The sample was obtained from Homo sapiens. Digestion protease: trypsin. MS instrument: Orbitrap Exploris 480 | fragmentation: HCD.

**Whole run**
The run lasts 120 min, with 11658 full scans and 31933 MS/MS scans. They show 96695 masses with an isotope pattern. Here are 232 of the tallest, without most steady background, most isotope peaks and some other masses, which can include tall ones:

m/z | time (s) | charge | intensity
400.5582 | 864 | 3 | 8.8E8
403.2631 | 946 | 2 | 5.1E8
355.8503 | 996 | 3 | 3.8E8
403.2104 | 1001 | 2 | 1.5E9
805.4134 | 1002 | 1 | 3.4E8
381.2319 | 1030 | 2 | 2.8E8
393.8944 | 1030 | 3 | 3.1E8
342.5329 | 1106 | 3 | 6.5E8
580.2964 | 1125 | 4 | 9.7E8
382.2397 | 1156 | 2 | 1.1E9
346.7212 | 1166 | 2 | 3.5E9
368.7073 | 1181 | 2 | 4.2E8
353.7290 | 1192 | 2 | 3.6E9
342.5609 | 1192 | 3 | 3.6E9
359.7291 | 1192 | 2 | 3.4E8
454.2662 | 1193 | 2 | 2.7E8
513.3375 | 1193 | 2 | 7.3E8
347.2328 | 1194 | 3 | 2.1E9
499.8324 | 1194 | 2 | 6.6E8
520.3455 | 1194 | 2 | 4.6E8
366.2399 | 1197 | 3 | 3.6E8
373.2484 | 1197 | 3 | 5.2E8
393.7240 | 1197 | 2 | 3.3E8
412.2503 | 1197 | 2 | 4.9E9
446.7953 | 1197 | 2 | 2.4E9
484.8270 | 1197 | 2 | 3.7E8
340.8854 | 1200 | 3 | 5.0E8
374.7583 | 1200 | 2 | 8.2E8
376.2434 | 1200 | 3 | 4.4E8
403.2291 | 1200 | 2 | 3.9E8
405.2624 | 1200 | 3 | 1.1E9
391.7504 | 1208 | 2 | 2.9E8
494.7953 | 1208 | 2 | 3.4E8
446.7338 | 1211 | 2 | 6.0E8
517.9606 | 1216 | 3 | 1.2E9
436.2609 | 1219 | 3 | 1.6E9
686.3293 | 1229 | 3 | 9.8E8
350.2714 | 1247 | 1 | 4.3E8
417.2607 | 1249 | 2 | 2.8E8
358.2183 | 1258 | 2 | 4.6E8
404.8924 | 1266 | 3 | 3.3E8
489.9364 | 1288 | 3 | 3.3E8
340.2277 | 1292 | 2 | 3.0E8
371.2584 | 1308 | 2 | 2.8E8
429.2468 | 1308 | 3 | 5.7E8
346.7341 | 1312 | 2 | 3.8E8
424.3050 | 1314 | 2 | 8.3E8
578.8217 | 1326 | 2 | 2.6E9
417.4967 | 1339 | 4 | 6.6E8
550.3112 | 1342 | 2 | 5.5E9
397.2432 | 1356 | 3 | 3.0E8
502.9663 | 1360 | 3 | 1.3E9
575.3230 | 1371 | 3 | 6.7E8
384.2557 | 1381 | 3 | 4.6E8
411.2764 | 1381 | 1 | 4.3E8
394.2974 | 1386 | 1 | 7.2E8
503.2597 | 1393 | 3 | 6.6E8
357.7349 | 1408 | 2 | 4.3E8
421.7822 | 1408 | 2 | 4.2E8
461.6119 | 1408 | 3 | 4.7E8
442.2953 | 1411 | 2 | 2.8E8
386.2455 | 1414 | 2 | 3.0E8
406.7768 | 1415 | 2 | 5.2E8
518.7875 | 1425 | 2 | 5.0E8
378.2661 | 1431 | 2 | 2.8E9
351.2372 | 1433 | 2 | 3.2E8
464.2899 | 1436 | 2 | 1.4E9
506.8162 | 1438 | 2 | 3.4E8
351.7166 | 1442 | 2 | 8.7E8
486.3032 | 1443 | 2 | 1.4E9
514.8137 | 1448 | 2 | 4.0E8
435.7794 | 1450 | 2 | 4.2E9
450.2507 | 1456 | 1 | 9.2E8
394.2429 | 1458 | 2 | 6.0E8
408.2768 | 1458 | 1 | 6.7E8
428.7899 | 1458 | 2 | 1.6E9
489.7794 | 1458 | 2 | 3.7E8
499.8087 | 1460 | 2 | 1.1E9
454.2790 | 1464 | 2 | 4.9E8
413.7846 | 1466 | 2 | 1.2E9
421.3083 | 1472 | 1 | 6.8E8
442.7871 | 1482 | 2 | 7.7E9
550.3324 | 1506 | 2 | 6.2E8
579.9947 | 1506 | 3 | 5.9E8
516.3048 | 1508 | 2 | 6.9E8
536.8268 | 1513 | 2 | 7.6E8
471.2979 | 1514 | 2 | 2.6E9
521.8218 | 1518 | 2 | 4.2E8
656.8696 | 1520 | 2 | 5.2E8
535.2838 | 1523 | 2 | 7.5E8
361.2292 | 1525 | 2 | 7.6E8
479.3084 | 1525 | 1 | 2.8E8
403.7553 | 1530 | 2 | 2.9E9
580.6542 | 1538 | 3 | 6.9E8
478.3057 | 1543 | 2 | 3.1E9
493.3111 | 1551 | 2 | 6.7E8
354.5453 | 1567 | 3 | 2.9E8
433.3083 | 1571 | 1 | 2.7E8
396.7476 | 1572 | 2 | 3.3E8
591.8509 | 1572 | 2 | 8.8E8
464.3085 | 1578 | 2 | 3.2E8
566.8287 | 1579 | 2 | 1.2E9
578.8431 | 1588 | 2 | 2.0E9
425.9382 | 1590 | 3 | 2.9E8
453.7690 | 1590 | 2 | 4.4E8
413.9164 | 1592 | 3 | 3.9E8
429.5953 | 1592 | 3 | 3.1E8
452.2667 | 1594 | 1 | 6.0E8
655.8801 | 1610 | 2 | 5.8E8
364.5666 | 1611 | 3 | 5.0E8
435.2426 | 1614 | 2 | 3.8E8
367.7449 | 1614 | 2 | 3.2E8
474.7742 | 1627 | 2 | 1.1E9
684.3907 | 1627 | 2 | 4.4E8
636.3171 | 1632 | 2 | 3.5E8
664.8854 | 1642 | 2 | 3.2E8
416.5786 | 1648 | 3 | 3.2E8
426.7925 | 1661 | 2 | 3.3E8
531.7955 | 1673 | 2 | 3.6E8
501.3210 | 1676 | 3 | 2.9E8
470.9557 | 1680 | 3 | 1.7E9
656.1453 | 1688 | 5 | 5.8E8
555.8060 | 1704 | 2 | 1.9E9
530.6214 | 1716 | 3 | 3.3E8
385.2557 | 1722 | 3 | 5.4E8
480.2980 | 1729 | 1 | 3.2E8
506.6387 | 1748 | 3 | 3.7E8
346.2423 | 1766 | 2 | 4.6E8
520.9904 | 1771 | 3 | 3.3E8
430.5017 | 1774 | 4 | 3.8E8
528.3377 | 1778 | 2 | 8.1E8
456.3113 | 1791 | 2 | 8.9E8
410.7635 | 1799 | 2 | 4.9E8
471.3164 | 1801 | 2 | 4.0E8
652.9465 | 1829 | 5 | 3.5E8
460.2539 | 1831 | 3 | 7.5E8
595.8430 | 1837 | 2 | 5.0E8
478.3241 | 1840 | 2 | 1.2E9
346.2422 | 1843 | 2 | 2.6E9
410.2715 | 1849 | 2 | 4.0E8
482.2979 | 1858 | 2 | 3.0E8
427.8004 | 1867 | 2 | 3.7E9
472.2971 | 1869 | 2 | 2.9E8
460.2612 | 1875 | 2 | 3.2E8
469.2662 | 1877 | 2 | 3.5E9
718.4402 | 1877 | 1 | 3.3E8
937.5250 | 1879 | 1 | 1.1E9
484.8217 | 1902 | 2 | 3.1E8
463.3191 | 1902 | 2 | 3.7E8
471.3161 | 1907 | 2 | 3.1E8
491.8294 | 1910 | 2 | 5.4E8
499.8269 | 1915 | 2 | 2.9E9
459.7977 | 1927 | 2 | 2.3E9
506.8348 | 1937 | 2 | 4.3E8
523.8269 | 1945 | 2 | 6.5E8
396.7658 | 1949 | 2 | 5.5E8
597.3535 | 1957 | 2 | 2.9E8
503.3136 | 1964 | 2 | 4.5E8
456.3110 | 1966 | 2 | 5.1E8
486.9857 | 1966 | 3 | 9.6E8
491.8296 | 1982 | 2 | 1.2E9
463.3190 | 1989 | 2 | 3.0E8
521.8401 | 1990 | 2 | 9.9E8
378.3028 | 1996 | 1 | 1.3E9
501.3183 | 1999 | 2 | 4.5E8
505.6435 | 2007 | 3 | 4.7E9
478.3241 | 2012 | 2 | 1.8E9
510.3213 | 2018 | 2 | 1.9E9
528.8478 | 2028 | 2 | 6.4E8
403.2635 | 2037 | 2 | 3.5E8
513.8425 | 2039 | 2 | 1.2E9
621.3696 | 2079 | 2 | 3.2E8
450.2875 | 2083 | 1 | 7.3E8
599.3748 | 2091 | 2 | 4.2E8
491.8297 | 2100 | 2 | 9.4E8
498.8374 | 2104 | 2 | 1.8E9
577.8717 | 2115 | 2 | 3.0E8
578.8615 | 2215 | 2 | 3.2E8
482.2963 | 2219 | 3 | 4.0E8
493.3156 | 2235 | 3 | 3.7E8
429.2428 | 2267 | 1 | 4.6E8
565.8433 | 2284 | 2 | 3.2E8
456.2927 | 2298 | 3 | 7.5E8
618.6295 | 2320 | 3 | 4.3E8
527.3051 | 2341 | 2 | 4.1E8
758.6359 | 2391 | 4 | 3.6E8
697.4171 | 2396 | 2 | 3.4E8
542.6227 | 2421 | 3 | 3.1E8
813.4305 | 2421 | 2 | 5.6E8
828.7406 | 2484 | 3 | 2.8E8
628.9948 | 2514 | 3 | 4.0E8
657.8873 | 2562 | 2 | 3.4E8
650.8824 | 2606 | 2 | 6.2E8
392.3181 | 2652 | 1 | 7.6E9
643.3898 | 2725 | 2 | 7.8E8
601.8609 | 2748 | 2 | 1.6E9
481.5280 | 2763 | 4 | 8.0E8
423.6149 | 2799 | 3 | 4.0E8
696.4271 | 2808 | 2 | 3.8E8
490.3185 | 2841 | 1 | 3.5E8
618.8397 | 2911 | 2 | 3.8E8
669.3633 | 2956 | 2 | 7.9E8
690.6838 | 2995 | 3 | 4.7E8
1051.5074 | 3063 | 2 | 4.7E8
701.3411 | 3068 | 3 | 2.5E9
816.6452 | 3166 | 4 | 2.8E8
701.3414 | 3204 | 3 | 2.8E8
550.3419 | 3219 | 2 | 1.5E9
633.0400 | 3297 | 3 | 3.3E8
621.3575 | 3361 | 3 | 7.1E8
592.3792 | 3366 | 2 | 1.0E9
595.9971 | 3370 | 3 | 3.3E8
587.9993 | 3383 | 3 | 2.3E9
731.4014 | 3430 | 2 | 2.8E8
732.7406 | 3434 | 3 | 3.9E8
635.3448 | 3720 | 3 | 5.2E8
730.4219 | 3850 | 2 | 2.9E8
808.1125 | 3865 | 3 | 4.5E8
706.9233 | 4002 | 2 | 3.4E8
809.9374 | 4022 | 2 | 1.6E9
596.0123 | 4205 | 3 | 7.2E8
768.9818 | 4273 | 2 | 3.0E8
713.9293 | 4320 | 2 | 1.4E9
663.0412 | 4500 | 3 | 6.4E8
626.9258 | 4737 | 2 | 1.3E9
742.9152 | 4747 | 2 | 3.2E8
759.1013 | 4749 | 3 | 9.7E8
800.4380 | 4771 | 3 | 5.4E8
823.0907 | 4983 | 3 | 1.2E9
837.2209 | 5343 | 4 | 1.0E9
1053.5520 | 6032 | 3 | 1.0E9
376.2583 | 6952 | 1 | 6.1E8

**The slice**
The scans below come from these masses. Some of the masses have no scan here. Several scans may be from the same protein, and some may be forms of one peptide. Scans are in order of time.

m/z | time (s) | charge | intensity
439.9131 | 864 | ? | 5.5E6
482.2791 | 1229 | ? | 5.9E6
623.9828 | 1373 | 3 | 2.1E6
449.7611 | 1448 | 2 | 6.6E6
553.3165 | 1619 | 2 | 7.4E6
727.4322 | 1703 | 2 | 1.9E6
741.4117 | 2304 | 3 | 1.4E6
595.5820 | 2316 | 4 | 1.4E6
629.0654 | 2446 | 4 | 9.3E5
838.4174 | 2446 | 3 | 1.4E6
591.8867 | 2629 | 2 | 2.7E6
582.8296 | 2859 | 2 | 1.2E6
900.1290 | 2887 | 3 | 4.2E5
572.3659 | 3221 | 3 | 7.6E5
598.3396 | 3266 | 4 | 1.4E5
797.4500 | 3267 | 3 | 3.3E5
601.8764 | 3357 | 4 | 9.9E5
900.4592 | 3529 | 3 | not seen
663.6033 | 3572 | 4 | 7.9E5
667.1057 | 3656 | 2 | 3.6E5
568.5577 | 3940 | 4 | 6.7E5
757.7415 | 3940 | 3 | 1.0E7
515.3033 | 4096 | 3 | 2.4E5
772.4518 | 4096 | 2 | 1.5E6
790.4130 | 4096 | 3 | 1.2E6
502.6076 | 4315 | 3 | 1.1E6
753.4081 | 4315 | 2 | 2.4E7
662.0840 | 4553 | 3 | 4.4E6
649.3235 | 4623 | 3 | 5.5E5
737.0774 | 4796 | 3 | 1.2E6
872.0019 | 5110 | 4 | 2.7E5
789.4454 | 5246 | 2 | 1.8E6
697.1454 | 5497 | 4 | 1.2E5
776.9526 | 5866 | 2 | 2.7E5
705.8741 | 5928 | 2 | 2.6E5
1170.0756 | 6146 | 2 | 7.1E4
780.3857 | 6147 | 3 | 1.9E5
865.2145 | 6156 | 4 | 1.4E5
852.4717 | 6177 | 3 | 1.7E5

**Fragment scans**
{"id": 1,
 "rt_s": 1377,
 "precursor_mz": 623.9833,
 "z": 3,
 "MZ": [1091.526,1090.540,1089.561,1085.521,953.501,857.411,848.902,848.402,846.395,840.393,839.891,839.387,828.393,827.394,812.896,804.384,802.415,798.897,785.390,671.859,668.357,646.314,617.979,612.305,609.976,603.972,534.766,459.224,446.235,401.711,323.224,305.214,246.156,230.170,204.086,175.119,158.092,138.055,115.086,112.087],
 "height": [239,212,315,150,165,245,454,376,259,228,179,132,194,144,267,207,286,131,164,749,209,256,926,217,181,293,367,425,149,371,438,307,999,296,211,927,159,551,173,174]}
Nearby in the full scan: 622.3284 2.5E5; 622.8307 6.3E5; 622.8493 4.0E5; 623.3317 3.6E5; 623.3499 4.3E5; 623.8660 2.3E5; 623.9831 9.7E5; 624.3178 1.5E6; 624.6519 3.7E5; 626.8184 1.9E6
Ions assigned:
y1 +R 175.119
y2 +A 246.156
y4 +AE 446.235
y6 +AE 646.314
y7 +R 802.415
y7²⁺ 401.711
y8²⁺ +D 459.224
b3 +[+304.2071]-YAE 668.357
b5 +ER 953.501
b6²⁺ +D 534.766
b11²⁺ 812.896
y1-NH3 158.092
y7-NH3 785.390
b11-NH3²⁺ 804.384
precursor-H2O³⁺ 617.979
imm. R-NH3 112.087
intact tag 305.214
Suggested sequence: [+304.2071]-YAEERDRAEAEAR
Assignment confidence: 0.99
Protein: Myosin-9 (MYH9, P35579) (or a close relative)

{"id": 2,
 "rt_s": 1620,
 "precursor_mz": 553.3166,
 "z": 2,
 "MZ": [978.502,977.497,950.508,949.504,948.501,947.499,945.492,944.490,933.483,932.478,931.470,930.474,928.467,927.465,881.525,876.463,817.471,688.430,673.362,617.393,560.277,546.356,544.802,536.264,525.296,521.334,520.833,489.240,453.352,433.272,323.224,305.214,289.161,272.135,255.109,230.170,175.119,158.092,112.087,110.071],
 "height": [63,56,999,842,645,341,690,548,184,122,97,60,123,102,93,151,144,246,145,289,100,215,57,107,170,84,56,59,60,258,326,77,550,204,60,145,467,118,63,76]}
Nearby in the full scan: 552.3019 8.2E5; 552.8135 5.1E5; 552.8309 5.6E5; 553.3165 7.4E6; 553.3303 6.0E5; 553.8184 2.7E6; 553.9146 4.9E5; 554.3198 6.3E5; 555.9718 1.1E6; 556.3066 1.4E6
Ions assigned:
y1 +R 175.119
y2 +N 289.161
y4 +AE 489.240
y5 +A 560.277
y6 +L 673.362
b1 +[+304.2071]-Q 433.272
b2 +L 546.356
b3 +A 617.393
b4 +A 688.430
b5 +E 817.471
y1-NH3 158.092
y2-NH3 272.135
precursor-NH3²⁺ 544.802
imm. R-NH3 112.087
intact tag 305.214
Suggested sequence: [+304.2071]-QLAAENR
Assignment confidence: 0.99
Protein: Myosin-9 (MYH9, P35579)

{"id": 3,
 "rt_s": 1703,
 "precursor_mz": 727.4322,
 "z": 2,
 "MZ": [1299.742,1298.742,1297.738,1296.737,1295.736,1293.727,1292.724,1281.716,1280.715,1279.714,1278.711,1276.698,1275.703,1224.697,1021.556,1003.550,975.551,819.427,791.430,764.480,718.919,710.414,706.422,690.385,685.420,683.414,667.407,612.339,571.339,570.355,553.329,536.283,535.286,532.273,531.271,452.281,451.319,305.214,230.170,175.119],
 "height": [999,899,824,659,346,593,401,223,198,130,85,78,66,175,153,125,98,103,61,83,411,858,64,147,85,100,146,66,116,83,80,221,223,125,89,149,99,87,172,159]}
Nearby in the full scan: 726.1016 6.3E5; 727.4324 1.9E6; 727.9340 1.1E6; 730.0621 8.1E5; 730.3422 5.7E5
Ions assigned:
y1 +K[+304.2071] 451.319
y4 +EAI 764.480
b3 +[+304.2071]-NRD 690.385
b4 +E 819.427
b6 +AI 1003.550
a4 791.430
a6 975.551
precursor-NH3²⁺ 718.919
intact tag 305.214
Suggested sequence: [+304.2071]-NRDEAIK[+304.2071]
Assignment confidence: 0.90
Protein: Myosin-9 (MYH9, P35579)

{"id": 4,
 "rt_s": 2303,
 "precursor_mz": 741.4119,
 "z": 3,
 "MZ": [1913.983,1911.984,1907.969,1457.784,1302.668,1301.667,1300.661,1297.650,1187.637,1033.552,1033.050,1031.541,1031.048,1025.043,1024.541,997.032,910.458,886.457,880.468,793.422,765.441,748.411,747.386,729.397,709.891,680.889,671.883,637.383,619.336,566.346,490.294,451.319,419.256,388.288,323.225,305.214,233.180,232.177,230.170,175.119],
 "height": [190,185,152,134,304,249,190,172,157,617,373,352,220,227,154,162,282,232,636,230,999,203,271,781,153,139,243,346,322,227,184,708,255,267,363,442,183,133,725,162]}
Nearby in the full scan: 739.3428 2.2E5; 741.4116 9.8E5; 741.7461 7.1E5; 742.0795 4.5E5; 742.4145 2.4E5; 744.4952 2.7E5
Ions assigned:
y1 +K[+304.2071] 451.319
y2 +D 566.346
y3 +A 637.383
y4 +Q 765.441
y5 +D 880.468
b1 +[+304.2071]-N 419.256
b2 +A 490.294
b3 +E 619.336
b5 +QY 910.458
b6²⁺ +K[+304.2071] 671.883
b7 +D 1457.784
b7²⁺ 729.397
b8²⁺ +Q 793.422
b10²⁺ +AD 886.457
y4-NH3 748.411
intact tag 305.214
Suggested sequence: [+304.2071]-NAEQYK[+304.2071]DQADK[+304.2071]
Assignment confidence: 0.99
Protein: Myosin-9 (MYH9, P35579)

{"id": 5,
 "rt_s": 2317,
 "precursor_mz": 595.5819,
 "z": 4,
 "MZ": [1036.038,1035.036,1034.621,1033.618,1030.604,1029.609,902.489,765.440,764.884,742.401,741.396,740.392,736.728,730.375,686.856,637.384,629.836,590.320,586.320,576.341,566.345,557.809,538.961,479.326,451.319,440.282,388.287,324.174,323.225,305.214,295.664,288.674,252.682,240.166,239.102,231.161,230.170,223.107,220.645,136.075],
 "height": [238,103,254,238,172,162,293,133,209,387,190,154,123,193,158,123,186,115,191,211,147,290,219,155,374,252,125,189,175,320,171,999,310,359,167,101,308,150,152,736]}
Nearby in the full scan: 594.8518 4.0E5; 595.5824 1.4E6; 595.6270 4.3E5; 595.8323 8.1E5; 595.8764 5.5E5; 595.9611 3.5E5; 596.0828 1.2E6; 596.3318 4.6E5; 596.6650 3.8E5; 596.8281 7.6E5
Compared with scan 4, the neutral mass is about 157.08 Da heavier. Recurring here: scan 4's y1, y2, y3 and y4. Moved by the same mass: that scan's b1 to 576.341 (b2 here).
Ions assigned:
y1 +K[+304.2071] 451.319
y2 +D 566.345
y3 +A 637.384
y4 +Q 765.440
y10²⁺ 902.489
b1²⁺ +[+304.2071]-R 231.161
b2 +N[+0.9840] 576.341
b2²⁺ 288.674
b8³⁺ 538.961
imm. Y 136.075
intact tag 305.214
Suggested sequence: [+304.2071]-RN[+0.9840]AEQYK[+304.2071]DQADK[+304.2071]
Assignment confidence: 0.99
Protein: Myosin-9 (MYH9, P35579)

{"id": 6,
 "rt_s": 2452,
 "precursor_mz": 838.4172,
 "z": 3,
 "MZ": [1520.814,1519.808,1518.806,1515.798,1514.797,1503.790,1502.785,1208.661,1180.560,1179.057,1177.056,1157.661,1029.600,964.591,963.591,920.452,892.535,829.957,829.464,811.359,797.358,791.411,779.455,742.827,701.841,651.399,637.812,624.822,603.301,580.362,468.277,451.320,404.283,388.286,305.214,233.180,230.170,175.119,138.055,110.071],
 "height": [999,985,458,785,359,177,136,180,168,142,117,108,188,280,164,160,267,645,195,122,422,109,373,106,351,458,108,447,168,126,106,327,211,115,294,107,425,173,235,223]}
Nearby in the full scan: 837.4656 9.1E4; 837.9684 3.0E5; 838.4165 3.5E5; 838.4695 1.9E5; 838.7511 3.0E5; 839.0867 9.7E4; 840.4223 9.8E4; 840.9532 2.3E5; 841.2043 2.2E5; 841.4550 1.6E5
Ions assigned:
y1 +K[+304.2071] 451.320
y2 +E 580.362
y3 +A 651.399
y4 +Q 779.455
y5 +L 892.535
y6 +H 1029.600
y7 +Q 1157.661
b1 +[+304.2071]-V 404.283
b4 +EEE 791.411
b5 +E 920.452
b7²⁺ +ER 603.301
b9²⁺ +C[+47.9847]Q 742.827
b10²⁺ +H 811.359
imm. H 110.071
intact tag 305.214
Suggested sequence: [+304.2071]-VEEEEERC[+47.9847]QHLQAEK[+304.2071]
Assignment confidence: 0.90
Protein: Myosin-9 (MYH9, P35579)

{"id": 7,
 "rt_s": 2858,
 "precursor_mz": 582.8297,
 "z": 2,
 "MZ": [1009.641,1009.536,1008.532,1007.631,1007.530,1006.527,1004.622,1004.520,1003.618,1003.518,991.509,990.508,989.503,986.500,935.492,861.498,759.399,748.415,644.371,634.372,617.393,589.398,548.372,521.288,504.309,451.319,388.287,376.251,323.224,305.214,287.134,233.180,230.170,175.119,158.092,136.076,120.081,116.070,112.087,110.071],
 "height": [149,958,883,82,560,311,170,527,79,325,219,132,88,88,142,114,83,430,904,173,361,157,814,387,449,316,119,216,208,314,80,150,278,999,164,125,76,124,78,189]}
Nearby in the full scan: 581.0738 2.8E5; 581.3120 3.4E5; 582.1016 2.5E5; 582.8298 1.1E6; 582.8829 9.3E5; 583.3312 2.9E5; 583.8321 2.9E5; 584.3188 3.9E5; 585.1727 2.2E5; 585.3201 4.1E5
Ions assigned:
y1 +R 175.119
y5 644.371
y6 +D 759.399
b2 +[+304.2071]-TD 521.288
b3 +L 634.372
b4 +N 748.415
b5 +L 861.498
y1-NH3 158.092
y2-NH3 287.134
imm. R-NH3 112.087
intact tag 305.214
Suggested sequence: [+304.2071]-TDLNLER
Assignment confidence: 0.99
Protein: Myosin-9 (MYH9, P35579)

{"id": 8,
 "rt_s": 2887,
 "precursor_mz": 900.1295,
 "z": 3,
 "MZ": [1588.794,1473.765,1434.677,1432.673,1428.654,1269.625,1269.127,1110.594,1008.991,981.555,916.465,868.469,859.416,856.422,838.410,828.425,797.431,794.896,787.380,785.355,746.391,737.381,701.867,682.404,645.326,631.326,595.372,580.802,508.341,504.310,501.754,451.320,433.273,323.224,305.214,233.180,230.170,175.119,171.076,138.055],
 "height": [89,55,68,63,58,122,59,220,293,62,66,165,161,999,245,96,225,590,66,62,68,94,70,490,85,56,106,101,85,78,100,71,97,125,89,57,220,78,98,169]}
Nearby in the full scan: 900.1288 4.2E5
Ions assigned:
y1 +K[+304.2071] 451.320
y2 +G 508.341
y3 +S 595.372
y4 +S 682.404
y5 +N[+0.9840] 797.431
y6 +A 868.469
y7 +I 981.555
y8 +E 1110.594
b1 +[+304.2071]-Q 433.273
b2 +A 504.310
b7²⁺ 580.802
b8²⁺ +E 645.326
b9²⁺ +L 701.867
b10 +A 1473.765
b10²⁺ 737.381
b11 +D 1588.794
b11²⁺ 794.896
b12²⁺ +E 859.416
b15²⁺ +IAN[+0.9840] 1008.991
intact tag 305.214
Suggested sequence: [+304.2071]-QAQQERDELADEIAN[+0.9840]SSGK[+304.2071]
Assignment confidence: 0.99
Protein: Myosin-9 (MYH9, P35579)

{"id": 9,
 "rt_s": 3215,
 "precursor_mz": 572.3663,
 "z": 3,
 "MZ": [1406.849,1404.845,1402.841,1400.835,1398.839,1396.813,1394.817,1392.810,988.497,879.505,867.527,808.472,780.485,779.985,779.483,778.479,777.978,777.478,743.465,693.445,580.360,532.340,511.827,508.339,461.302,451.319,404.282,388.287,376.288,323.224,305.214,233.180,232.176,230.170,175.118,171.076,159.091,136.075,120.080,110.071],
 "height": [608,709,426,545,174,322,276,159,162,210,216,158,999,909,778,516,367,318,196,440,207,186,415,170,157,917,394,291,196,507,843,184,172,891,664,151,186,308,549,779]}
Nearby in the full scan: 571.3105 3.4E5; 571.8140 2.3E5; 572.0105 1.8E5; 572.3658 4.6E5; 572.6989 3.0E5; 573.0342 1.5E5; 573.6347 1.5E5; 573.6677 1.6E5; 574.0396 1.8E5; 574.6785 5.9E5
Ions assigned:
y1 +K[+304.2071] 451.319
y2 +E 580.360
y3 +L 693.445
y4 +N[+0.9840] 808.472
y5 +A 879.505
b1 +[+304.2071]-V 404.282
b4²⁺ +K[+304.2071]AN[+0.9840] 511.827
a1 376.288
intact tag 305.214
Suggested sequence: [+304.2071]-VK[+304.2071]AN[+0.9840]LEK[+304.2071]
Assignment confidence: 0.99
Protein: Myosin-9 (MYH9, P35579)

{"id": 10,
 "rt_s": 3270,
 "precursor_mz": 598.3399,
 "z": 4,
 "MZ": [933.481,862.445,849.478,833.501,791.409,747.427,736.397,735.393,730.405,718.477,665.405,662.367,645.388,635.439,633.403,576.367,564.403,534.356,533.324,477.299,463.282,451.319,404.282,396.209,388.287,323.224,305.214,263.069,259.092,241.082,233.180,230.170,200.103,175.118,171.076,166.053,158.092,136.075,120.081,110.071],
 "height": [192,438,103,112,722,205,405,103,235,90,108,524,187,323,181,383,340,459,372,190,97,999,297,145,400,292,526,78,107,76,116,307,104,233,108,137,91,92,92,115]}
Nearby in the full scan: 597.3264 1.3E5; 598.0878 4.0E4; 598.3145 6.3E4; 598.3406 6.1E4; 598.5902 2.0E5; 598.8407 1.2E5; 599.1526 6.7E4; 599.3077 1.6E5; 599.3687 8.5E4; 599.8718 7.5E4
Ions assigned:
y1 +K[+304.2071] 451.319
y2 +L 564.403
y3 +A 635.439
y6²⁺ +K[+304.2071]N[+0.9840]M[+15.9949] 665.405
b1 +[+304.2071]-V 404.282
b2 +E 533.324
b3 +E 662.367
b4 +E 791.409
b5 +A 862.445
b6 +A 933.481
b8²⁺ +QK[+304.2071] 747.427
y4-CH4SO 718.477
y5-CH4SO 833.501
y6-CH4SO²⁺ 633.403
internal AQ 200.103
internal EE-H2O 241.082
internal EE 259.092
internal N[+0.9840]M[+15.9949] 263.069
intact tag 305.214
Suggested sequence: [+304.2071]-VEEEAAQK[+304.2071]N[+0.9840]M[+15.9949]ALK[+304.2071]
Assignment confidence: 0.98
Protein: Myosin-9 (MYH9, P35579)

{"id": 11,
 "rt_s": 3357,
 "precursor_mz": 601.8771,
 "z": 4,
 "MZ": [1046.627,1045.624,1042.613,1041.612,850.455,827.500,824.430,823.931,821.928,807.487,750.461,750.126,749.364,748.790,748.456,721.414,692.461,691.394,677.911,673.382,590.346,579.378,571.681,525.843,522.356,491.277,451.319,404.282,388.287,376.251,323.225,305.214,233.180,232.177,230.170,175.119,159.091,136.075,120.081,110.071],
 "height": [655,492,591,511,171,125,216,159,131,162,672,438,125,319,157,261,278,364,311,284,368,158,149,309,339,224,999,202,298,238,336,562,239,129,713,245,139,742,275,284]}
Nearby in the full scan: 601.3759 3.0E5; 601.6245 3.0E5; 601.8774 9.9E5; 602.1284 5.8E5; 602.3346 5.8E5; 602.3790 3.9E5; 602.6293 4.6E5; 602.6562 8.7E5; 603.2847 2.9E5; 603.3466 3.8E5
Ions assigned:
y1 +K[+304.2071] 451.319
y2 +Q 579.378
y3 +I 692.461
y4 +D 807.487
y6²⁺ +K[+304.2071]D 677.911
b1 +[+304.2071]-V 404.282
b4²⁺ +K[+304.2071]VN[+0.9840] 525.843
b7³⁺ +K[+304.2071]DD 571.681
intact tag 305.214
Suggested sequence: [+304.2071]-VK[+304.2071]VN[+0.9840]K[+304.2071]DDIQK[+304.2071]
Assignment confidence: 0.98
Protein: Myosin-9 (MYH9, P35579)

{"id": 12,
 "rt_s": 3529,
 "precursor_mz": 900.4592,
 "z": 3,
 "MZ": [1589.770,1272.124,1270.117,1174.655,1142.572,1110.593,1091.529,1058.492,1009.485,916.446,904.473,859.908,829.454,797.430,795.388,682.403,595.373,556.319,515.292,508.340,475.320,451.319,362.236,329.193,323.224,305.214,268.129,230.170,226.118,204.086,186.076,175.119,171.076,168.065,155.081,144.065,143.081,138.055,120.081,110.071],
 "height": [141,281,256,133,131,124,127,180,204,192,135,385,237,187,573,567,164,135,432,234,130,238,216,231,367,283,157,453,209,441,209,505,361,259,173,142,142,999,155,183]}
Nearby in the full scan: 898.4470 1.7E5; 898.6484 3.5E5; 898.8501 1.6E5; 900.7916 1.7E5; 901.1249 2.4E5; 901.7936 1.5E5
Ions assigned:
y1 +K[+304.2071] 451.319
y2 +G 508.340
y3 +S 595.373
y4 +S 682.403
y5 +N[+0.9840] 797.430
y8 +EIA 1110.593
b11 1589.770
b11²⁺ 795.388
b12²⁺ +E 859.908
b13²⁺ +I 916.446
b15²⁺ +AN[+0.9840] 1009.485
intact tag 305.214
Suggested sequence: [+304.2071]-QAQQ[+0.9840]ERDELADEIAN[+0.9840]SSGK[+304.2071]
Assignment confidence: 0.35
Other contenders: [+304.2071]-Q[+0.9840]AQQERDELADEIAN[+0.9840]SSGK[+304.2071] (0.25); [+304.2071]-QAQ[+0.9840]QERDELADEIAN[+0.9840]SSGK[+304.2071] (0.25)
Same sequence; the site is what is uncertain.
Protein: Myosin-9 (MYH9, P35579)

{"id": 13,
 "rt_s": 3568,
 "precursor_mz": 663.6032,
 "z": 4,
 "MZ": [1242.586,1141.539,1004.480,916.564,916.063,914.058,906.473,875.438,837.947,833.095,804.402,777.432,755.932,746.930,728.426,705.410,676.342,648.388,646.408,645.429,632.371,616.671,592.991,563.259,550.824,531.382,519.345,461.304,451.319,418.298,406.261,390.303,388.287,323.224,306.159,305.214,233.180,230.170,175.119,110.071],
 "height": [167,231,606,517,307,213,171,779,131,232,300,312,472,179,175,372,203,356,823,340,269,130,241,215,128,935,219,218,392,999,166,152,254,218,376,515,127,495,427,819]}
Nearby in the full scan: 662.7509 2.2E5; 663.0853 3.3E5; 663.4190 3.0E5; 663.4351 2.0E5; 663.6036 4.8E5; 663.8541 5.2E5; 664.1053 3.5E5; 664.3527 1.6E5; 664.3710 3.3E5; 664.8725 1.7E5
Ions assigned:
y1 +R 175.119
y2 +M 306.159
y4 +QE 563.259
y5 +I 676.342
y6 +Q 804.402
y7 +A 875.438
y8 +E 1004.480
y9 +H 1141.539
y10 +T 1242.586
y11²⁺ +K[+304.2071] 837.947
b1 +[+304.2071]-T 406.261
b2 +L 519.345
b3 +E 648.388
b4 +E 777.432
b5 +E 906.473
b7²⁺ +AK[+304.2071] 705.410
b8²⁺ +T 755.932
b10³⁺ +HE 592.991
b11³⁺ +A 616.671
b8-H2O²⁺ 746.930
imm. H 110.071
intact tag 305.214
Suggested sequence: [+304.2071]-TLEEEAK[+304.2071]THEAQIQEMR
Assignment confidence: 0.99
Protein: Myosin-9 (MYH9, P35579)

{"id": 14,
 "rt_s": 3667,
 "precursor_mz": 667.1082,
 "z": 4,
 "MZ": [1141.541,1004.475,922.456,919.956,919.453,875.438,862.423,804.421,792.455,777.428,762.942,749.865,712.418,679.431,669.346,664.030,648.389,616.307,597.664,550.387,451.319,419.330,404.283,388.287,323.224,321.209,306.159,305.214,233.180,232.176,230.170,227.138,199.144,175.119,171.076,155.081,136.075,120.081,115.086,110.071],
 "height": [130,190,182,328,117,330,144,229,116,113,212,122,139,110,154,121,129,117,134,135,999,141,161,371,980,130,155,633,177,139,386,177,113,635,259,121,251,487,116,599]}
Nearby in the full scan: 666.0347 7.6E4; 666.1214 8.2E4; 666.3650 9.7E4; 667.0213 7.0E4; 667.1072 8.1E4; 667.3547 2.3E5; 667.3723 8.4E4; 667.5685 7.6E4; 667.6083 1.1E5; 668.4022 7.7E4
Against scan 13, the neutral mass is about 14.02 Da heavier. Recurring here: scan 13's b3, b4, y1, y2, y7, y8 and y9. Moved by the same mass, divided by the ion's charge: scan 13's b7²⁺ to 712.418, b8²⁺ to 762.942, b10³⁺ to 597.664.
Ions assigned:
y1 +R 175.119
y2 +M 306.159
y7 875.438
y8 +E 1004.475
y9 +H 1141.541
b3 +[+304.2071]-TLE 648.389
b4 +E 777.428
b7²⁺ +E[+14.0157]AK[+304.2071] 712.418
b8²⁺ +T 762.942
b10³⁺ +HE 597.664
b12³⁺ +AQ 664.030
imm. H 110.071
intact tag 305.214
Suggested sequence: [+304.2071]-TLEEE[+14.0157]AK[+304.2071]THEAQIQEMR
Assignment confidence: 0.85
Protein: Myosin-9 (MYH9, P35579)

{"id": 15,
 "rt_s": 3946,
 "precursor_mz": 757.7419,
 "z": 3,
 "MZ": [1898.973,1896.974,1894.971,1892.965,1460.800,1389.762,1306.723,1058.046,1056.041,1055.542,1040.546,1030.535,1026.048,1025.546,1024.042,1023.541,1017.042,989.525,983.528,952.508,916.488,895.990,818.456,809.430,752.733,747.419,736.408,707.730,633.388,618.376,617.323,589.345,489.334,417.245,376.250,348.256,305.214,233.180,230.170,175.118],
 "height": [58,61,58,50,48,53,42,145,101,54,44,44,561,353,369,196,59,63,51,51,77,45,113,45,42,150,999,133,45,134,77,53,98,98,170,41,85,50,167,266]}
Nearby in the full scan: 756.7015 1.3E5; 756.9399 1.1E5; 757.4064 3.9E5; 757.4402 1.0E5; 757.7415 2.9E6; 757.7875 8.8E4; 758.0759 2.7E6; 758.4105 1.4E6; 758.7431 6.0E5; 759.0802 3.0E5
Ions assigned:
y1 +R 175.118
y3 +LE 417.245
y5 +AE 617.323
y7²⁺ +QK[+304.2071] 589.345
y8 +E 1306.723
b1 +[+304.2071]-A 376.250
b2 +L 489.334
b3 +E 618.376
b4 +E 747.419
b5 +A 818.456
y9-CH4SO 1389.762
y10-CH4SO 1460.800
b7-CH4SO 1030.535
b13-NH3²⁺ 1040.546
a1 348.256
precursor-CH4SO³⁺ 736.408
internal K[+304.2071]AE 633.388
intact tag 305.214
Suggested sequence: [+304.2071]-ALEEAM[+15.9949]EQK[+304.2071]AELER
Assignment confidence: 0.99
Protein: Myosin-9 (MYH9, P35579)

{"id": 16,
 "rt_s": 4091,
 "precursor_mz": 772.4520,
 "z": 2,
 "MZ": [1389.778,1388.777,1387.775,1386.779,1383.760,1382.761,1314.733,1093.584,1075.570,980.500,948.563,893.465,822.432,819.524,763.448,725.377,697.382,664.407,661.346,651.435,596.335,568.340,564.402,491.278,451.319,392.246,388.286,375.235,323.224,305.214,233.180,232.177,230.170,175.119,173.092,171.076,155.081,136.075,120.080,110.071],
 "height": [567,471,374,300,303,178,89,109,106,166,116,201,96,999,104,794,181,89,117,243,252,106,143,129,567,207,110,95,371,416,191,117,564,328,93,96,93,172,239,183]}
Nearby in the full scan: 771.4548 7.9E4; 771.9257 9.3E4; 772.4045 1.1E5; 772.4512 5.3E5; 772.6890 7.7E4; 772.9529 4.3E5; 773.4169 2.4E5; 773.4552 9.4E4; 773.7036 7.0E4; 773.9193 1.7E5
Ions assigned:
y1 +K[+304.2071] 451.319
y2 +L 564.402
y3 +S 651.435
y5 +PA 819.524
y6 +E 948.563
b1 +[+304.2071]-S 392.246
b3 +GF 596.335
b4 +E 725.377
b5 +P 822.432
b6 +A 893.465
b7 +S 980.500
b8 +L 1093.584
b8-H2O 1075.570
a3 568.340
a4 697.382
precursor-H2O²⁺ 763.448
imm. F 120.080
intact tag 305.214
Suggested sequence: [+304.2071]-SGFEPASLK[+304.2071]
Assignment confidence: 0.99
Protein: Myosin-9 (MYH9, P35579)

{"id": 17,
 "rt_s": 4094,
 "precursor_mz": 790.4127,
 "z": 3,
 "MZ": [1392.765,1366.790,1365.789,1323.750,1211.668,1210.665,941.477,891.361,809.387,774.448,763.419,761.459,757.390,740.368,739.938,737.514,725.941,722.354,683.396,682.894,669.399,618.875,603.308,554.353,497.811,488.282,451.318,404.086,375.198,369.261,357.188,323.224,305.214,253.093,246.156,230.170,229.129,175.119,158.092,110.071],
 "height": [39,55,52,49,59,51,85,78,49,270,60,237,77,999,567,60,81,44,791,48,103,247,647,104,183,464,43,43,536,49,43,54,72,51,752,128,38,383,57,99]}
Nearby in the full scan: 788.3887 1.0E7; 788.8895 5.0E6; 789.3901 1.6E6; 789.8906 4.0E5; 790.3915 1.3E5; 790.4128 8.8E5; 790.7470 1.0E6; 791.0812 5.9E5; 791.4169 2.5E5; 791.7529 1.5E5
Ions assigned:
y1 +R 175.119
y2 +A 246.156
y3 +E 375.198
y4 +L 488.282
y5 +D 603.308
y6 +H 740.368
y7 +C[+47.9847] 891.361
b1 +[+304.2071]-K[+304.2071] 737.514
b1²⁺ 369.261
b3²⁺ +QE 497.811
b4²⁺ +L 554.353
b5²⁺ +E 618.875
b6 +E 1365.789
b6²⁺ 683.396
b7²⁺ +I 739.938
b10²⁺ +C[+47.9847]HD 941.477
y1-NH3 158.092
y2-NH3 229.129
y3-H2O 357.188
y6-H2O 722.354
internal HD 253.093
internal C[+47.9847]HD 404.086
imm. H 110.071
intact tag 305.214
b6 M+1 1366.790
Suggested sequence: [+304.2071]-K[+304.2071]QELEEIC[+47.9847]HDLEAR
Assignment confidence: 0.90
Protein: Myosin-9 (MYH9, P35579)

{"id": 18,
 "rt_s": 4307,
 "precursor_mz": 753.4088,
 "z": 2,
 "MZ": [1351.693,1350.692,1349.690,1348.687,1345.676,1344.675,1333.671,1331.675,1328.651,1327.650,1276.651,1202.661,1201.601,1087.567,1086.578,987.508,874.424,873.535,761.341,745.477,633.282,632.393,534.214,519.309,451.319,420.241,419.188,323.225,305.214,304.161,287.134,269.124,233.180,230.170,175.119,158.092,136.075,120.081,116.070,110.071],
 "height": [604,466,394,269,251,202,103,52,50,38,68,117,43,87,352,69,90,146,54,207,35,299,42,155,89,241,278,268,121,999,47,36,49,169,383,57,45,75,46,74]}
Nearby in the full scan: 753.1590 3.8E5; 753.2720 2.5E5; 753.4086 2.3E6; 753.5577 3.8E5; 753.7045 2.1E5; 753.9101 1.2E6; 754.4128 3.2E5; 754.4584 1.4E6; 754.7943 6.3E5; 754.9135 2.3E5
Ions assigned:
y1 +R 175.119
y2 +E 304.161
y3 +D 419.188
y4 +D 534.214
y5 +V 633.282
y6 +Q 761.341
y7 +L 874.424
y8 +L 987.508
y9 +V 1086.578
b1 +[+304.2071]-D 420.241
b2 +V 519.309
b3 +L 632.393
b4 +L 745.477
b5 +Q 873.535
b8 +VDD 1202.661
y1-NH3 158.092
y2-NH3 287.134
intact tag 305.214
Suggested sequence: [+304.2071]-DVLLQVDDER
Assignment confidence: 0.99
Protein: Myosin-9 (MYH9, P35579)

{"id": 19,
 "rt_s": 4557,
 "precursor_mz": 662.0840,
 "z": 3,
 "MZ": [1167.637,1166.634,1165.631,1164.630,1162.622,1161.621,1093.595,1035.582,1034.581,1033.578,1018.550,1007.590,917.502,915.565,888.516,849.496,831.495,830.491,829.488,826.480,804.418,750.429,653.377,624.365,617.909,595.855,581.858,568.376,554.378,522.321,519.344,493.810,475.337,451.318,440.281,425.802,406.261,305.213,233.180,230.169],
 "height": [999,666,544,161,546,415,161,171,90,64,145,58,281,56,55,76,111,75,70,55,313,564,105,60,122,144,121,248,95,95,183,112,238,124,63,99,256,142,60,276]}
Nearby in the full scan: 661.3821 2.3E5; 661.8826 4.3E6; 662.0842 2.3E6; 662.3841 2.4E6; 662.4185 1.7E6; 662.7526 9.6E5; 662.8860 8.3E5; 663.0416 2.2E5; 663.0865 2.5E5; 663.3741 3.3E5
Ions assigned:
y1 +K[+304.2071] 451.318
y3 +SD 653.377
y4 +P 750.429
y5 +V 849.496
y6 +W 1035.582
y8²⁺ +LV 624.365
b2²⁺ +[+304.2071]-K[+304.2071]L 425.802
b3²⁺ +V 475.337
b4²⁺ +W 568.376
b5²⁺ +V 617.909
y6-NH3 1018.550
intact tag 305.213
Suggested sequence: [+304.2071]-K[+304.2071]LVWVPSDK[+304.2071]
Assignment confidence: 0.99
Protein: Myosin-9 (MYH9, P35579)

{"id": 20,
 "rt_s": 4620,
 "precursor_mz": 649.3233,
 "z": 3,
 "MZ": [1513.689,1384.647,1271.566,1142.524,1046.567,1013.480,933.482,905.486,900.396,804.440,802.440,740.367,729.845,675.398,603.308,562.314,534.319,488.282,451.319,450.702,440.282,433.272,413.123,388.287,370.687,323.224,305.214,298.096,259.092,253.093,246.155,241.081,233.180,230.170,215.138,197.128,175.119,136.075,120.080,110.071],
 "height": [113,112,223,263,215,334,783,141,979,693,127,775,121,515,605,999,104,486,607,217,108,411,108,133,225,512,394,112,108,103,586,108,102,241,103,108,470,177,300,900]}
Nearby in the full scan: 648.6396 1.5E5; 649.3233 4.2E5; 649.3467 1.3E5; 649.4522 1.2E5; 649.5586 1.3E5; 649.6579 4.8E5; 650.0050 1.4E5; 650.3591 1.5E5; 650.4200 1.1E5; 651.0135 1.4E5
Compared with scan 17, the neutral mass is about 423.27 Da lighter. The peaks in common include that scan's y1, y2, y4, y5 and y6. Shifted by that mass, divided by the ion's charge: scan 17's b10²⁺ to 729.845 (b9²⁺ here).
Ions assigned:
y1 +R 175.119
y2 +A 246.155
y4 +LE 488.282
y5 +D 603.308
y6 +H 740.367
y6²⁺ 370.687
y7 +C[+57.0215] 900.396
y7²⁺ 450.702
y8 +I 1013.480
y9 +E 1142.524
y10 +E 1271.566
y11 +L 1384.647
y12 +E 1513.689
b1 +[+304.2071]-Q 433.272
b2 +E 562.314
b3 +L 675.398
b4 +E 804.440
b5 +E 933.482
b6 +I 1046.567
b9²⁺ +C[+57.0215]HD 729.845
a2 534.319
a5 905.486
internal EE-H2O 241.081
internal HD 253.093
internal EE 259.092
internal C[+57.0215]H 298.096
internal C[+57.0215]HD 413.123
imm. H 110.071
intact tag 305.214
Suggested sequence: [+304.2071]-QELEEIC[+57.0215]HDLEAR
Assignment confidence: 0.99
Protein: Myosin-9 (MYH9, P35579)

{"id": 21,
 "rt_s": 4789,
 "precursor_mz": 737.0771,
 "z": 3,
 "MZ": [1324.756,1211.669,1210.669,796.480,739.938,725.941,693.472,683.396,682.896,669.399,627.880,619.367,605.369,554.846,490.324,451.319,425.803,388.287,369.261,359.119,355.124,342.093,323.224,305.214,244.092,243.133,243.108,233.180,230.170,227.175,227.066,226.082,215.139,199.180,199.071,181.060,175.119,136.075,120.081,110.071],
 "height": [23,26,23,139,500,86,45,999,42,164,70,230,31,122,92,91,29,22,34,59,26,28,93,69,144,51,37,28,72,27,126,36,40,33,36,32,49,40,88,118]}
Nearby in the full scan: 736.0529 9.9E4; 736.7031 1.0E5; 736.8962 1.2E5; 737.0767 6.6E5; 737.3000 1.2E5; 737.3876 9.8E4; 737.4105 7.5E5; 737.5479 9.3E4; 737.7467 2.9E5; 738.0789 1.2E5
Ions assigned:
b1²⁺ +[+304.2071]-K[+304.2071] 369.261
b2²⁺ +L 425.803
b3²⁺ +E 490.324
b4²⁺ +E 554.846
b5²⁺ +E 619.367
b6²⁺ +Q 683.396
b7²⁺ +I 739.938
b8²⁺ +I 796.480
y2-H2O 243.108
y2-NH3 244.092
y3-NH3 359.119
internal II-CO 199.180
internal LE-CO 215.139
internal II 227.175
internal LE 243.133
intact tag 305.214
Suggested sequence: [+304.2071]-K[+304.2071]LEEEQIILEDQN
Assignment confidence: 0.99
Protein: Myosin-9 (MYH9, P35579)

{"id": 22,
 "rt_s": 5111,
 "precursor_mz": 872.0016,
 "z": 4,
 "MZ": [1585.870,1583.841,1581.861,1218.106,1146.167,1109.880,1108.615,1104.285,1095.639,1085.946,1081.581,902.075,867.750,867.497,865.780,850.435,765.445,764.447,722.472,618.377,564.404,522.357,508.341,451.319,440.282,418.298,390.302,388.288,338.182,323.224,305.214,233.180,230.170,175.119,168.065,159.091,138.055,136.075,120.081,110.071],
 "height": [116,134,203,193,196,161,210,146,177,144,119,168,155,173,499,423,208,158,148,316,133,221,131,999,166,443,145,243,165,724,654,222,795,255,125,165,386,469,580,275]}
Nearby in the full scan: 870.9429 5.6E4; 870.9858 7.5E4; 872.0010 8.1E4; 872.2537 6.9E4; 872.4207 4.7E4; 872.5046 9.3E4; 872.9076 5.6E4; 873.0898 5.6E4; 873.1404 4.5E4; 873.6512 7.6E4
Ions assigned:
y1 +K[+304.2071] 451.319
y2 +A 522.357
y4 +SL 722.472
y8²⁺ 902.075
y11²⁺ +EEE 1095.639
y12²⁺ +T 1146.167
y12³⁺ 764.447
b1 +[+304.2071]-I 418.298
b3 +AE 618.377
b4 +F 765.445
b7 +TTN 1081.581
a1 390.302
precursor-H2O⁴⁺ 867.497
precursor-NH3⁴⁺ 867.750
imm. F 120.081
intact tag 305.214
Suggested sequence: [+304.2071]-IAEFTTNLTEEEEK[+304.2071]SK[+304.2071]SLAK[+304.2071]
Assignment confidence: 0.99
Protein: Myosin-9 (MYH9, P35579)

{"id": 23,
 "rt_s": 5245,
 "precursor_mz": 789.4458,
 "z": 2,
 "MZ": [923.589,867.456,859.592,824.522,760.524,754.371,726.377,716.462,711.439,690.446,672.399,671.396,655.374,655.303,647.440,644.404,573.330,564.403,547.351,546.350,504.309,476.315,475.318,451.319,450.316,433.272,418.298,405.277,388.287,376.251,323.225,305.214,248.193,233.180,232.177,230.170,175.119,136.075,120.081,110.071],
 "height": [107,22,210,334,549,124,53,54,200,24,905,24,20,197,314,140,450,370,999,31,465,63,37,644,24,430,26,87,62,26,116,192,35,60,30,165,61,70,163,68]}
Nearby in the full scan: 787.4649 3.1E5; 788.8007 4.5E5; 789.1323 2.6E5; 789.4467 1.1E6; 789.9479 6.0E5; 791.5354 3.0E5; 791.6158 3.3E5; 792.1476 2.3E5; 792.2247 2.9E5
Ions assigned:
y1 +K[+304.2071] 451.319
y2 +I 564.403
y3 +M[+15.9949] 711.439
y4 +L 824.522
y5 +V 923.589
b1 +[+304.2071]-Q 433.272
b2 +A 504.309
b3 +C[+47.9847] 655.303
b4 +V 754.371
b5 +L 867.456
y3-CH4SO 647.440
y4-CH4SO 760.524
y5-CH4SO 859.592
a1 405.277
a2 476.315
a4 726.377
intact tag 305.214
Suggested sequence: [+304.2071]-QAC[+47.9847]VLM[+15.9949]IK[+304.2071]
Assignment confidence: 0.90
Protein: Myosin-9 (MYH9, P35579)

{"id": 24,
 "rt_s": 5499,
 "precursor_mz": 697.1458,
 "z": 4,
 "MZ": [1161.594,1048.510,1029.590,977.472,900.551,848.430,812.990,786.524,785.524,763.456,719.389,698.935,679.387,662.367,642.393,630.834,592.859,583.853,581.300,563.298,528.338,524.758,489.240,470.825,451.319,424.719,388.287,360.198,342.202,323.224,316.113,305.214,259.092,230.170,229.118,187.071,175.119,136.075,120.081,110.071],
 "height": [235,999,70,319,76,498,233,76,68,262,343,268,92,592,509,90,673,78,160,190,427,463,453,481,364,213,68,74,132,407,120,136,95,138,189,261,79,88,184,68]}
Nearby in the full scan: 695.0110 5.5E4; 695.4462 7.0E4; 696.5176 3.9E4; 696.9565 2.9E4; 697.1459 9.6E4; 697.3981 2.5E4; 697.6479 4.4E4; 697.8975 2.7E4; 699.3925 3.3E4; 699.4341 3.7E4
Ions assigned:
y1 +K[+304.2071] 451.319
y3²⁺ +GK[+304.2071] 470.825
y4²⁺ +N[+0.9840] 528.338
y5²⁺ +E 592.859
y6²⁺ +V 642.393
y7²⁺ +L 698.935
y8²⁺ +E 763.456
y9²⁺ +V 812.990
b2 +[+304.2071]-EE 563.298
b3 +V 662.367
b4 +G 719.389
b5 +E 848.430
b6 +E 977.472
b7 +A 1048.510
b8 +I 1161.594
y5-H2O²⁺ 583.853
internal GE 187.071
internal EV 229.118
internal EE 259.092
internal GEE 316.113
internal IVE 342.202
intact tag 305.214
Suggested sequence: [+304.2071]-EEVGEEAIVELVEN[+0.9840]GK[+304.2071]K[+304.2071]
Assignment confidence: 0.99
Protein: Myosin-9 (MYH9, P35579)

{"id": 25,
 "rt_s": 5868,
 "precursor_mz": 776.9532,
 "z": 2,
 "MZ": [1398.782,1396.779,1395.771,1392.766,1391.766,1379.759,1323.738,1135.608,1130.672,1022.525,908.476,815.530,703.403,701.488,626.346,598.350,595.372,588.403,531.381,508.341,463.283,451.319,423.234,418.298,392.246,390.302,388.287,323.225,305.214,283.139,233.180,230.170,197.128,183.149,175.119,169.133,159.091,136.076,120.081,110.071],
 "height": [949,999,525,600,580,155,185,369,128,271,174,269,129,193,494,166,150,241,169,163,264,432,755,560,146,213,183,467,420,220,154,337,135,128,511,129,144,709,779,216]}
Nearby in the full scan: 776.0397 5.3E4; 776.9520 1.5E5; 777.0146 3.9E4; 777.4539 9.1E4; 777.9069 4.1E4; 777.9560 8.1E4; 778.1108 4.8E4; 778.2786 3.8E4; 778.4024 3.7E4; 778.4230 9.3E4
Ions assigned:
y1 +R 175.119
y3 +FT 423.234
y9 1022.525
y10 +L 1135.608
b1 +[+304.2071]-L 418.298
b2 +L 531.381
b3 +G 588.403
b4 +I 701.488
b5 +N 815.530
b8 +VTD 1130.672
a1 390.302
imm. F 120.081
intact tag 305.214
Suggested sequence: [+304.2071]-LLGINVTDFTR
Assignment confidence: 0.99
Protein: Myosin-9 (MYH9, P35579)

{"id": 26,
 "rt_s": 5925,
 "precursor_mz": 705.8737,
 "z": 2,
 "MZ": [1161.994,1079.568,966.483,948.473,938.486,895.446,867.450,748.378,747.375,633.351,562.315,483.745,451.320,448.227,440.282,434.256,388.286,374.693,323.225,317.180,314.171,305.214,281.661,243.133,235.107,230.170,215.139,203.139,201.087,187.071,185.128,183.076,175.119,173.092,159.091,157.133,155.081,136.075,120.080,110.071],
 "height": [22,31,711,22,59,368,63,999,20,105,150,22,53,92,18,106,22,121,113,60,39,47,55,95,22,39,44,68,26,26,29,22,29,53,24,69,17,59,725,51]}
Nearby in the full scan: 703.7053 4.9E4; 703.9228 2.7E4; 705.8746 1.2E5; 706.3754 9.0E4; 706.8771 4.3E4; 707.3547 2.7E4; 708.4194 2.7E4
Ions assigned:
y2 +AL 203.139
b1 +[+304.2071]-E 434.256
b2 +Q 562.315
b3 +A 633.351
b4 +D 748.378
b5 +F 895.446
b6 +A 966.483
b7 +I 1079.568
y2-H2O 185.128
y3-H2O 314.171
b6-H2O 948.473
a5 867.450
a6 938.486
internal EA-CO 173.092
internal EA-H2O 183.076
internal AD 187.071
internal EA 201.087
internal IE-CO 215.139
internal IE 243.133
imm. F 120.080
intact tag 305.214
Suggested sequence: [+304.2071]-EQADFAIEAL
Assignment confidence: 0.80
Other contenders: [+304.2071]-EQADFALEAL (0.20)
The I/L forms fit the peaks equally well.
Protein: Myosin-9 (MYH9, P35579) (or a close relative)

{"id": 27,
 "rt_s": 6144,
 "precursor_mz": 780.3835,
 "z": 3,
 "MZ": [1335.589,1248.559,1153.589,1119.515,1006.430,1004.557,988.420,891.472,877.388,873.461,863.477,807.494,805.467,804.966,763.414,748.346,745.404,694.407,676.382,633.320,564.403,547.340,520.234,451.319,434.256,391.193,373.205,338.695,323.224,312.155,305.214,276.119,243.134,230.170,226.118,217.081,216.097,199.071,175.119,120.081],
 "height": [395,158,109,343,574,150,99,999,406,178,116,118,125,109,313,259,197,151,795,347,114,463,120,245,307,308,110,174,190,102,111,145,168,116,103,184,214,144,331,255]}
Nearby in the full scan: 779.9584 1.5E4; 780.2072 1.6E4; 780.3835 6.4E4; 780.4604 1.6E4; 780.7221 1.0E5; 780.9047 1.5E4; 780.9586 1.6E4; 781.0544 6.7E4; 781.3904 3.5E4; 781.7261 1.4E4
Ions assigned:
y1 +R 175.119
y3 +SE 391.193
y4 +E 520.234
y5 +L 633.320
y6 +D 748.346
y7 +E 877.388
y8 +Q[+0.9840] 1006.430
y9 +L 1119.515
y10 +E 1248.559
y11 +S 1335.589
b1 +[+304.2071]-E 434.256
b2 +L 547.340
b3 +E 676.382
b4 +S 763.414
b5 +Q 891.472
b6 +I 1004.557
y8-H2O 988.420
b4-H2O 745.404
b5-H2O 873.461
a5 863.477
internal ES-H2O 199.071
internal SQ 216.097
internal ES 217.081
internal LE 243.134
intact tag 305.214
Suggested sequence: [+304.2071]-ELESQISELQ[+0.9840]EDLESER
Assignment confidence: 0.99
Protein: Myosin-9 (MYH9, P35579)

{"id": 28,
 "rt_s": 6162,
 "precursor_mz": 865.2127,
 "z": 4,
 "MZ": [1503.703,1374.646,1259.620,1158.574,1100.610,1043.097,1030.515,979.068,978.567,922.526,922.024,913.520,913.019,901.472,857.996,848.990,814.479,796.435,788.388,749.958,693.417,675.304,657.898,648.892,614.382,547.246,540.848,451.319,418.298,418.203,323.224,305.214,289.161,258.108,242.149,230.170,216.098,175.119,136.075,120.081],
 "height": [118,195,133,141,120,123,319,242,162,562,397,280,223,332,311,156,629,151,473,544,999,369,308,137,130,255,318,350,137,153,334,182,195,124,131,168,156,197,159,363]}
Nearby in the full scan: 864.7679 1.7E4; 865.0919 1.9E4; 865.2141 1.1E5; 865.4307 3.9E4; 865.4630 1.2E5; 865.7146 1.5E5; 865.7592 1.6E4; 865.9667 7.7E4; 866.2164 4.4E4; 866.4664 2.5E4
Ions assigned: no assignments
Suggested sequence: none found

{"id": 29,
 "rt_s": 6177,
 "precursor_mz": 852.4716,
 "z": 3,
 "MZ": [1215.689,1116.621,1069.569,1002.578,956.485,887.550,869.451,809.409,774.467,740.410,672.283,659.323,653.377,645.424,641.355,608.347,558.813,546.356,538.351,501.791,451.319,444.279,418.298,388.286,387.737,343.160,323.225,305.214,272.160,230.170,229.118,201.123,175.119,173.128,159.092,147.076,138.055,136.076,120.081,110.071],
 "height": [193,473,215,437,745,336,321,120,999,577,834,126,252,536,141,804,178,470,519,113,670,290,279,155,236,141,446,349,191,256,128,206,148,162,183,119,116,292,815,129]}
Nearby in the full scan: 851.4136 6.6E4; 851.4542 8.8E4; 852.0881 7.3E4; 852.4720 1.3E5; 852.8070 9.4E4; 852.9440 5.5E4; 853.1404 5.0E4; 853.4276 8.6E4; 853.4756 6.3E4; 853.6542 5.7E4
Ions assigned:
y1 +K[+304.2071] 451.319
y2 +S 538.351
y3 +D 653.377
y4 +S 740.410
y5 +Q[+0.9840] 869.451
y6 +S 956.485
y7 +L 1069.569
b1 +[+304.2071]-L 418.298
b2 +Q 546.356
b3 +V 645.424
b4 +E 774.467
b5 +L 887.550
b6 +D 1002.578
b7 +N 1116.621
b8 +V 1215.689
internal VT-CO 173.128
internal VT 201.123
internal VE 229.118
internal TGL 272.160
internal LDN 343.160
intact tag 305.214
Suggested sequence: [+304.2071]-LQVELDNVTGLLSQ[+0.9840]SDSK[+304.2071]
Assignment confidence: 0.99
Protein: Myosin-9 (MYH9, P35579)

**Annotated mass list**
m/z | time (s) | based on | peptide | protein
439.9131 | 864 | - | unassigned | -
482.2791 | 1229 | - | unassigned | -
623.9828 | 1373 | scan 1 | [+304.2071]-YAEERDRAEAEAR | MYH9 (or a close relative)
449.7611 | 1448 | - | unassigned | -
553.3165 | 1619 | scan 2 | [+304.2071]-QLAAENR | MYH9
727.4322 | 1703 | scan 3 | [+304.2071]-NRDEAIK[+304.2071] | MYH9
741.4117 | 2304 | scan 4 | [+304.2071]-NAEQYK[+304.2071]DQADK[+304.2071] | MYH9
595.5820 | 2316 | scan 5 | [+304.2071]-RN[+0.9840]AEQYK[+304.2071]DQADK[+304.2071] | MYH9
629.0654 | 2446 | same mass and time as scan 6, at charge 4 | [+304.2071]-VEEEEERC[+47.9847]QHLQAEK[+304.2071] | MYH9
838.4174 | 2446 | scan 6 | [+304.2071]-VEEEEERC[+47.9847]QHLQAEK[+304.2071] | MYH9
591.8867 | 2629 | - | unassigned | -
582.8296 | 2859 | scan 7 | [+304.2071]-TDLNLER | MYH9
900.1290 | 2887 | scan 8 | [+304.2071]-QAQQERDELADEIAN[+0.9840]SSGK[+304.2071] | MYH9
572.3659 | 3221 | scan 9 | [+304.2071]-VK[+304.2071]AN[+0.9840]LEK[+304.2071] | MYH9
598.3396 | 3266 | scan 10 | [+304.2071]-VEEEAAQK[+304.2071]N[+0.9840]M[+15.9949]ALK[+304.2071] | MYH9
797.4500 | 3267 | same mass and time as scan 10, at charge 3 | [+304.2071]-VEEEAAQK[+304.2071]N[+0.9840]M[+15.9949]ALK[+304.2071] | MYH9
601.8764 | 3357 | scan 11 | [+304.2071]-VK[+304.2071]VN[+0.9840]K[+304.2071]DDIQK[+304.2071] | MYH9
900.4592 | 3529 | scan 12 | [+304.2071]-QAQQ[+0.9840]ERDELADEIAN[+0.9840]SSGK[+304.2071] (site uncertain) | MYH9
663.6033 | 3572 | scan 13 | [+304.2071]-TLEEEAK[+304.2071]THEAQIQEMR | MYH9
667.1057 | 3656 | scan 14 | [+304.2071]-TLEEE[+14.0157]AK[+304.2071]THEAQIQEMR | MYH9
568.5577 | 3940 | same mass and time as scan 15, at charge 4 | [+304.2071]-ALEEAM[+15.9949]EQK[+304.2071]AELER | MYH9
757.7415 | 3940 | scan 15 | [+304.2071]-ALEEAM[+15.9949]EQK[+304.2071]AELER | MYH9
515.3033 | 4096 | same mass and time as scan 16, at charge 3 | [+304.2071]-SGFEPASLK[+304.2071] | MYH9
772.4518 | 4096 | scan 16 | [+304.2071]-SGFEPASLK[+304.2071] | MYH9
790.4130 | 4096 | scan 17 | [+304.2071]-K[+304.2071]QELEEIC[+47.9847]HDLEAR | MYH9
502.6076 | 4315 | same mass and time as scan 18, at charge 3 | [+304.2071]-DVLLQVDDER | MYH9
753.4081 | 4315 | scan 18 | [+304.2071]-DVLLQVDDER | MYH9
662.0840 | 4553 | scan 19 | [+304.2071]-K[+304.2071]LVWVPSDK[+304.2071] | MYH9
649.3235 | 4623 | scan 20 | [+304.2071]-QELEEIC[+57.0215]HDLEAR | MYH9
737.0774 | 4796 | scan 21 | [+304.2071]-K[+304.2071]LEEEQIILEDQN | MYH9
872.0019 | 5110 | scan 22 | [+304.2071]-IAEFTTNLTEEEEK[+304.2071]SK[+304.2071]SLAK[+304.2071] | MYH9
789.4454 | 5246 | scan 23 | [+304.2071]-QAC[+47.9847]VLM[+15.9949]IK[+304.2071] | MYH9
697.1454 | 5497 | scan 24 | [+304.2071]-EEVGEEAIVELVEN[+0.9840]GK[+304.2071]K[+304.2071] | MYH9
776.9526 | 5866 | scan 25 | [+304.2071]-LLGINVTDFTR | MYH9
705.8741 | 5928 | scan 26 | [+304.2071]-EQADFAIEAL (I or L uncertain) | MYH9 (or a close relative)
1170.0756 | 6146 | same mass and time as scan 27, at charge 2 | [+304.2071]-ELESQISELQ[+0.9840]EDLESER | MYH9
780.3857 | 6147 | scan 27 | [+304.2071]-ELESQISELQ[+0.9840]EDLESER | MYH9
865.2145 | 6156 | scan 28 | unassigned | -
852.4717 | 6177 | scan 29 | [+304.2071]-LQVELDNVTGLLSQ[+0.9840]SDSK[+304.2071] | MYH9

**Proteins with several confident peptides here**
- Scans 1, 2, 3, 4, 5, 6, 7, 8, 9, 10, 11, 12, 13, 14, 15, 16, 17, 18, 19, 20, 21, 22, 23, 24, 25, 26, 27 and 29: 26 peptides of Myosin-9 (MYH9, P35579). These scans cover residues 30-74, 377-387, 408-417, 738-745, 861-867, 910-938, 975-987, 1001-1020, 1092-1104, 1108-1124, 1175-1191, 1211-1217, 1278-1295, 1460-1472, 1484-1497, 1632-1638, 1698-1716, 1764-1770 and 1846-1867 of its 1960 residues. 2 of the peptides could also come from a close relative.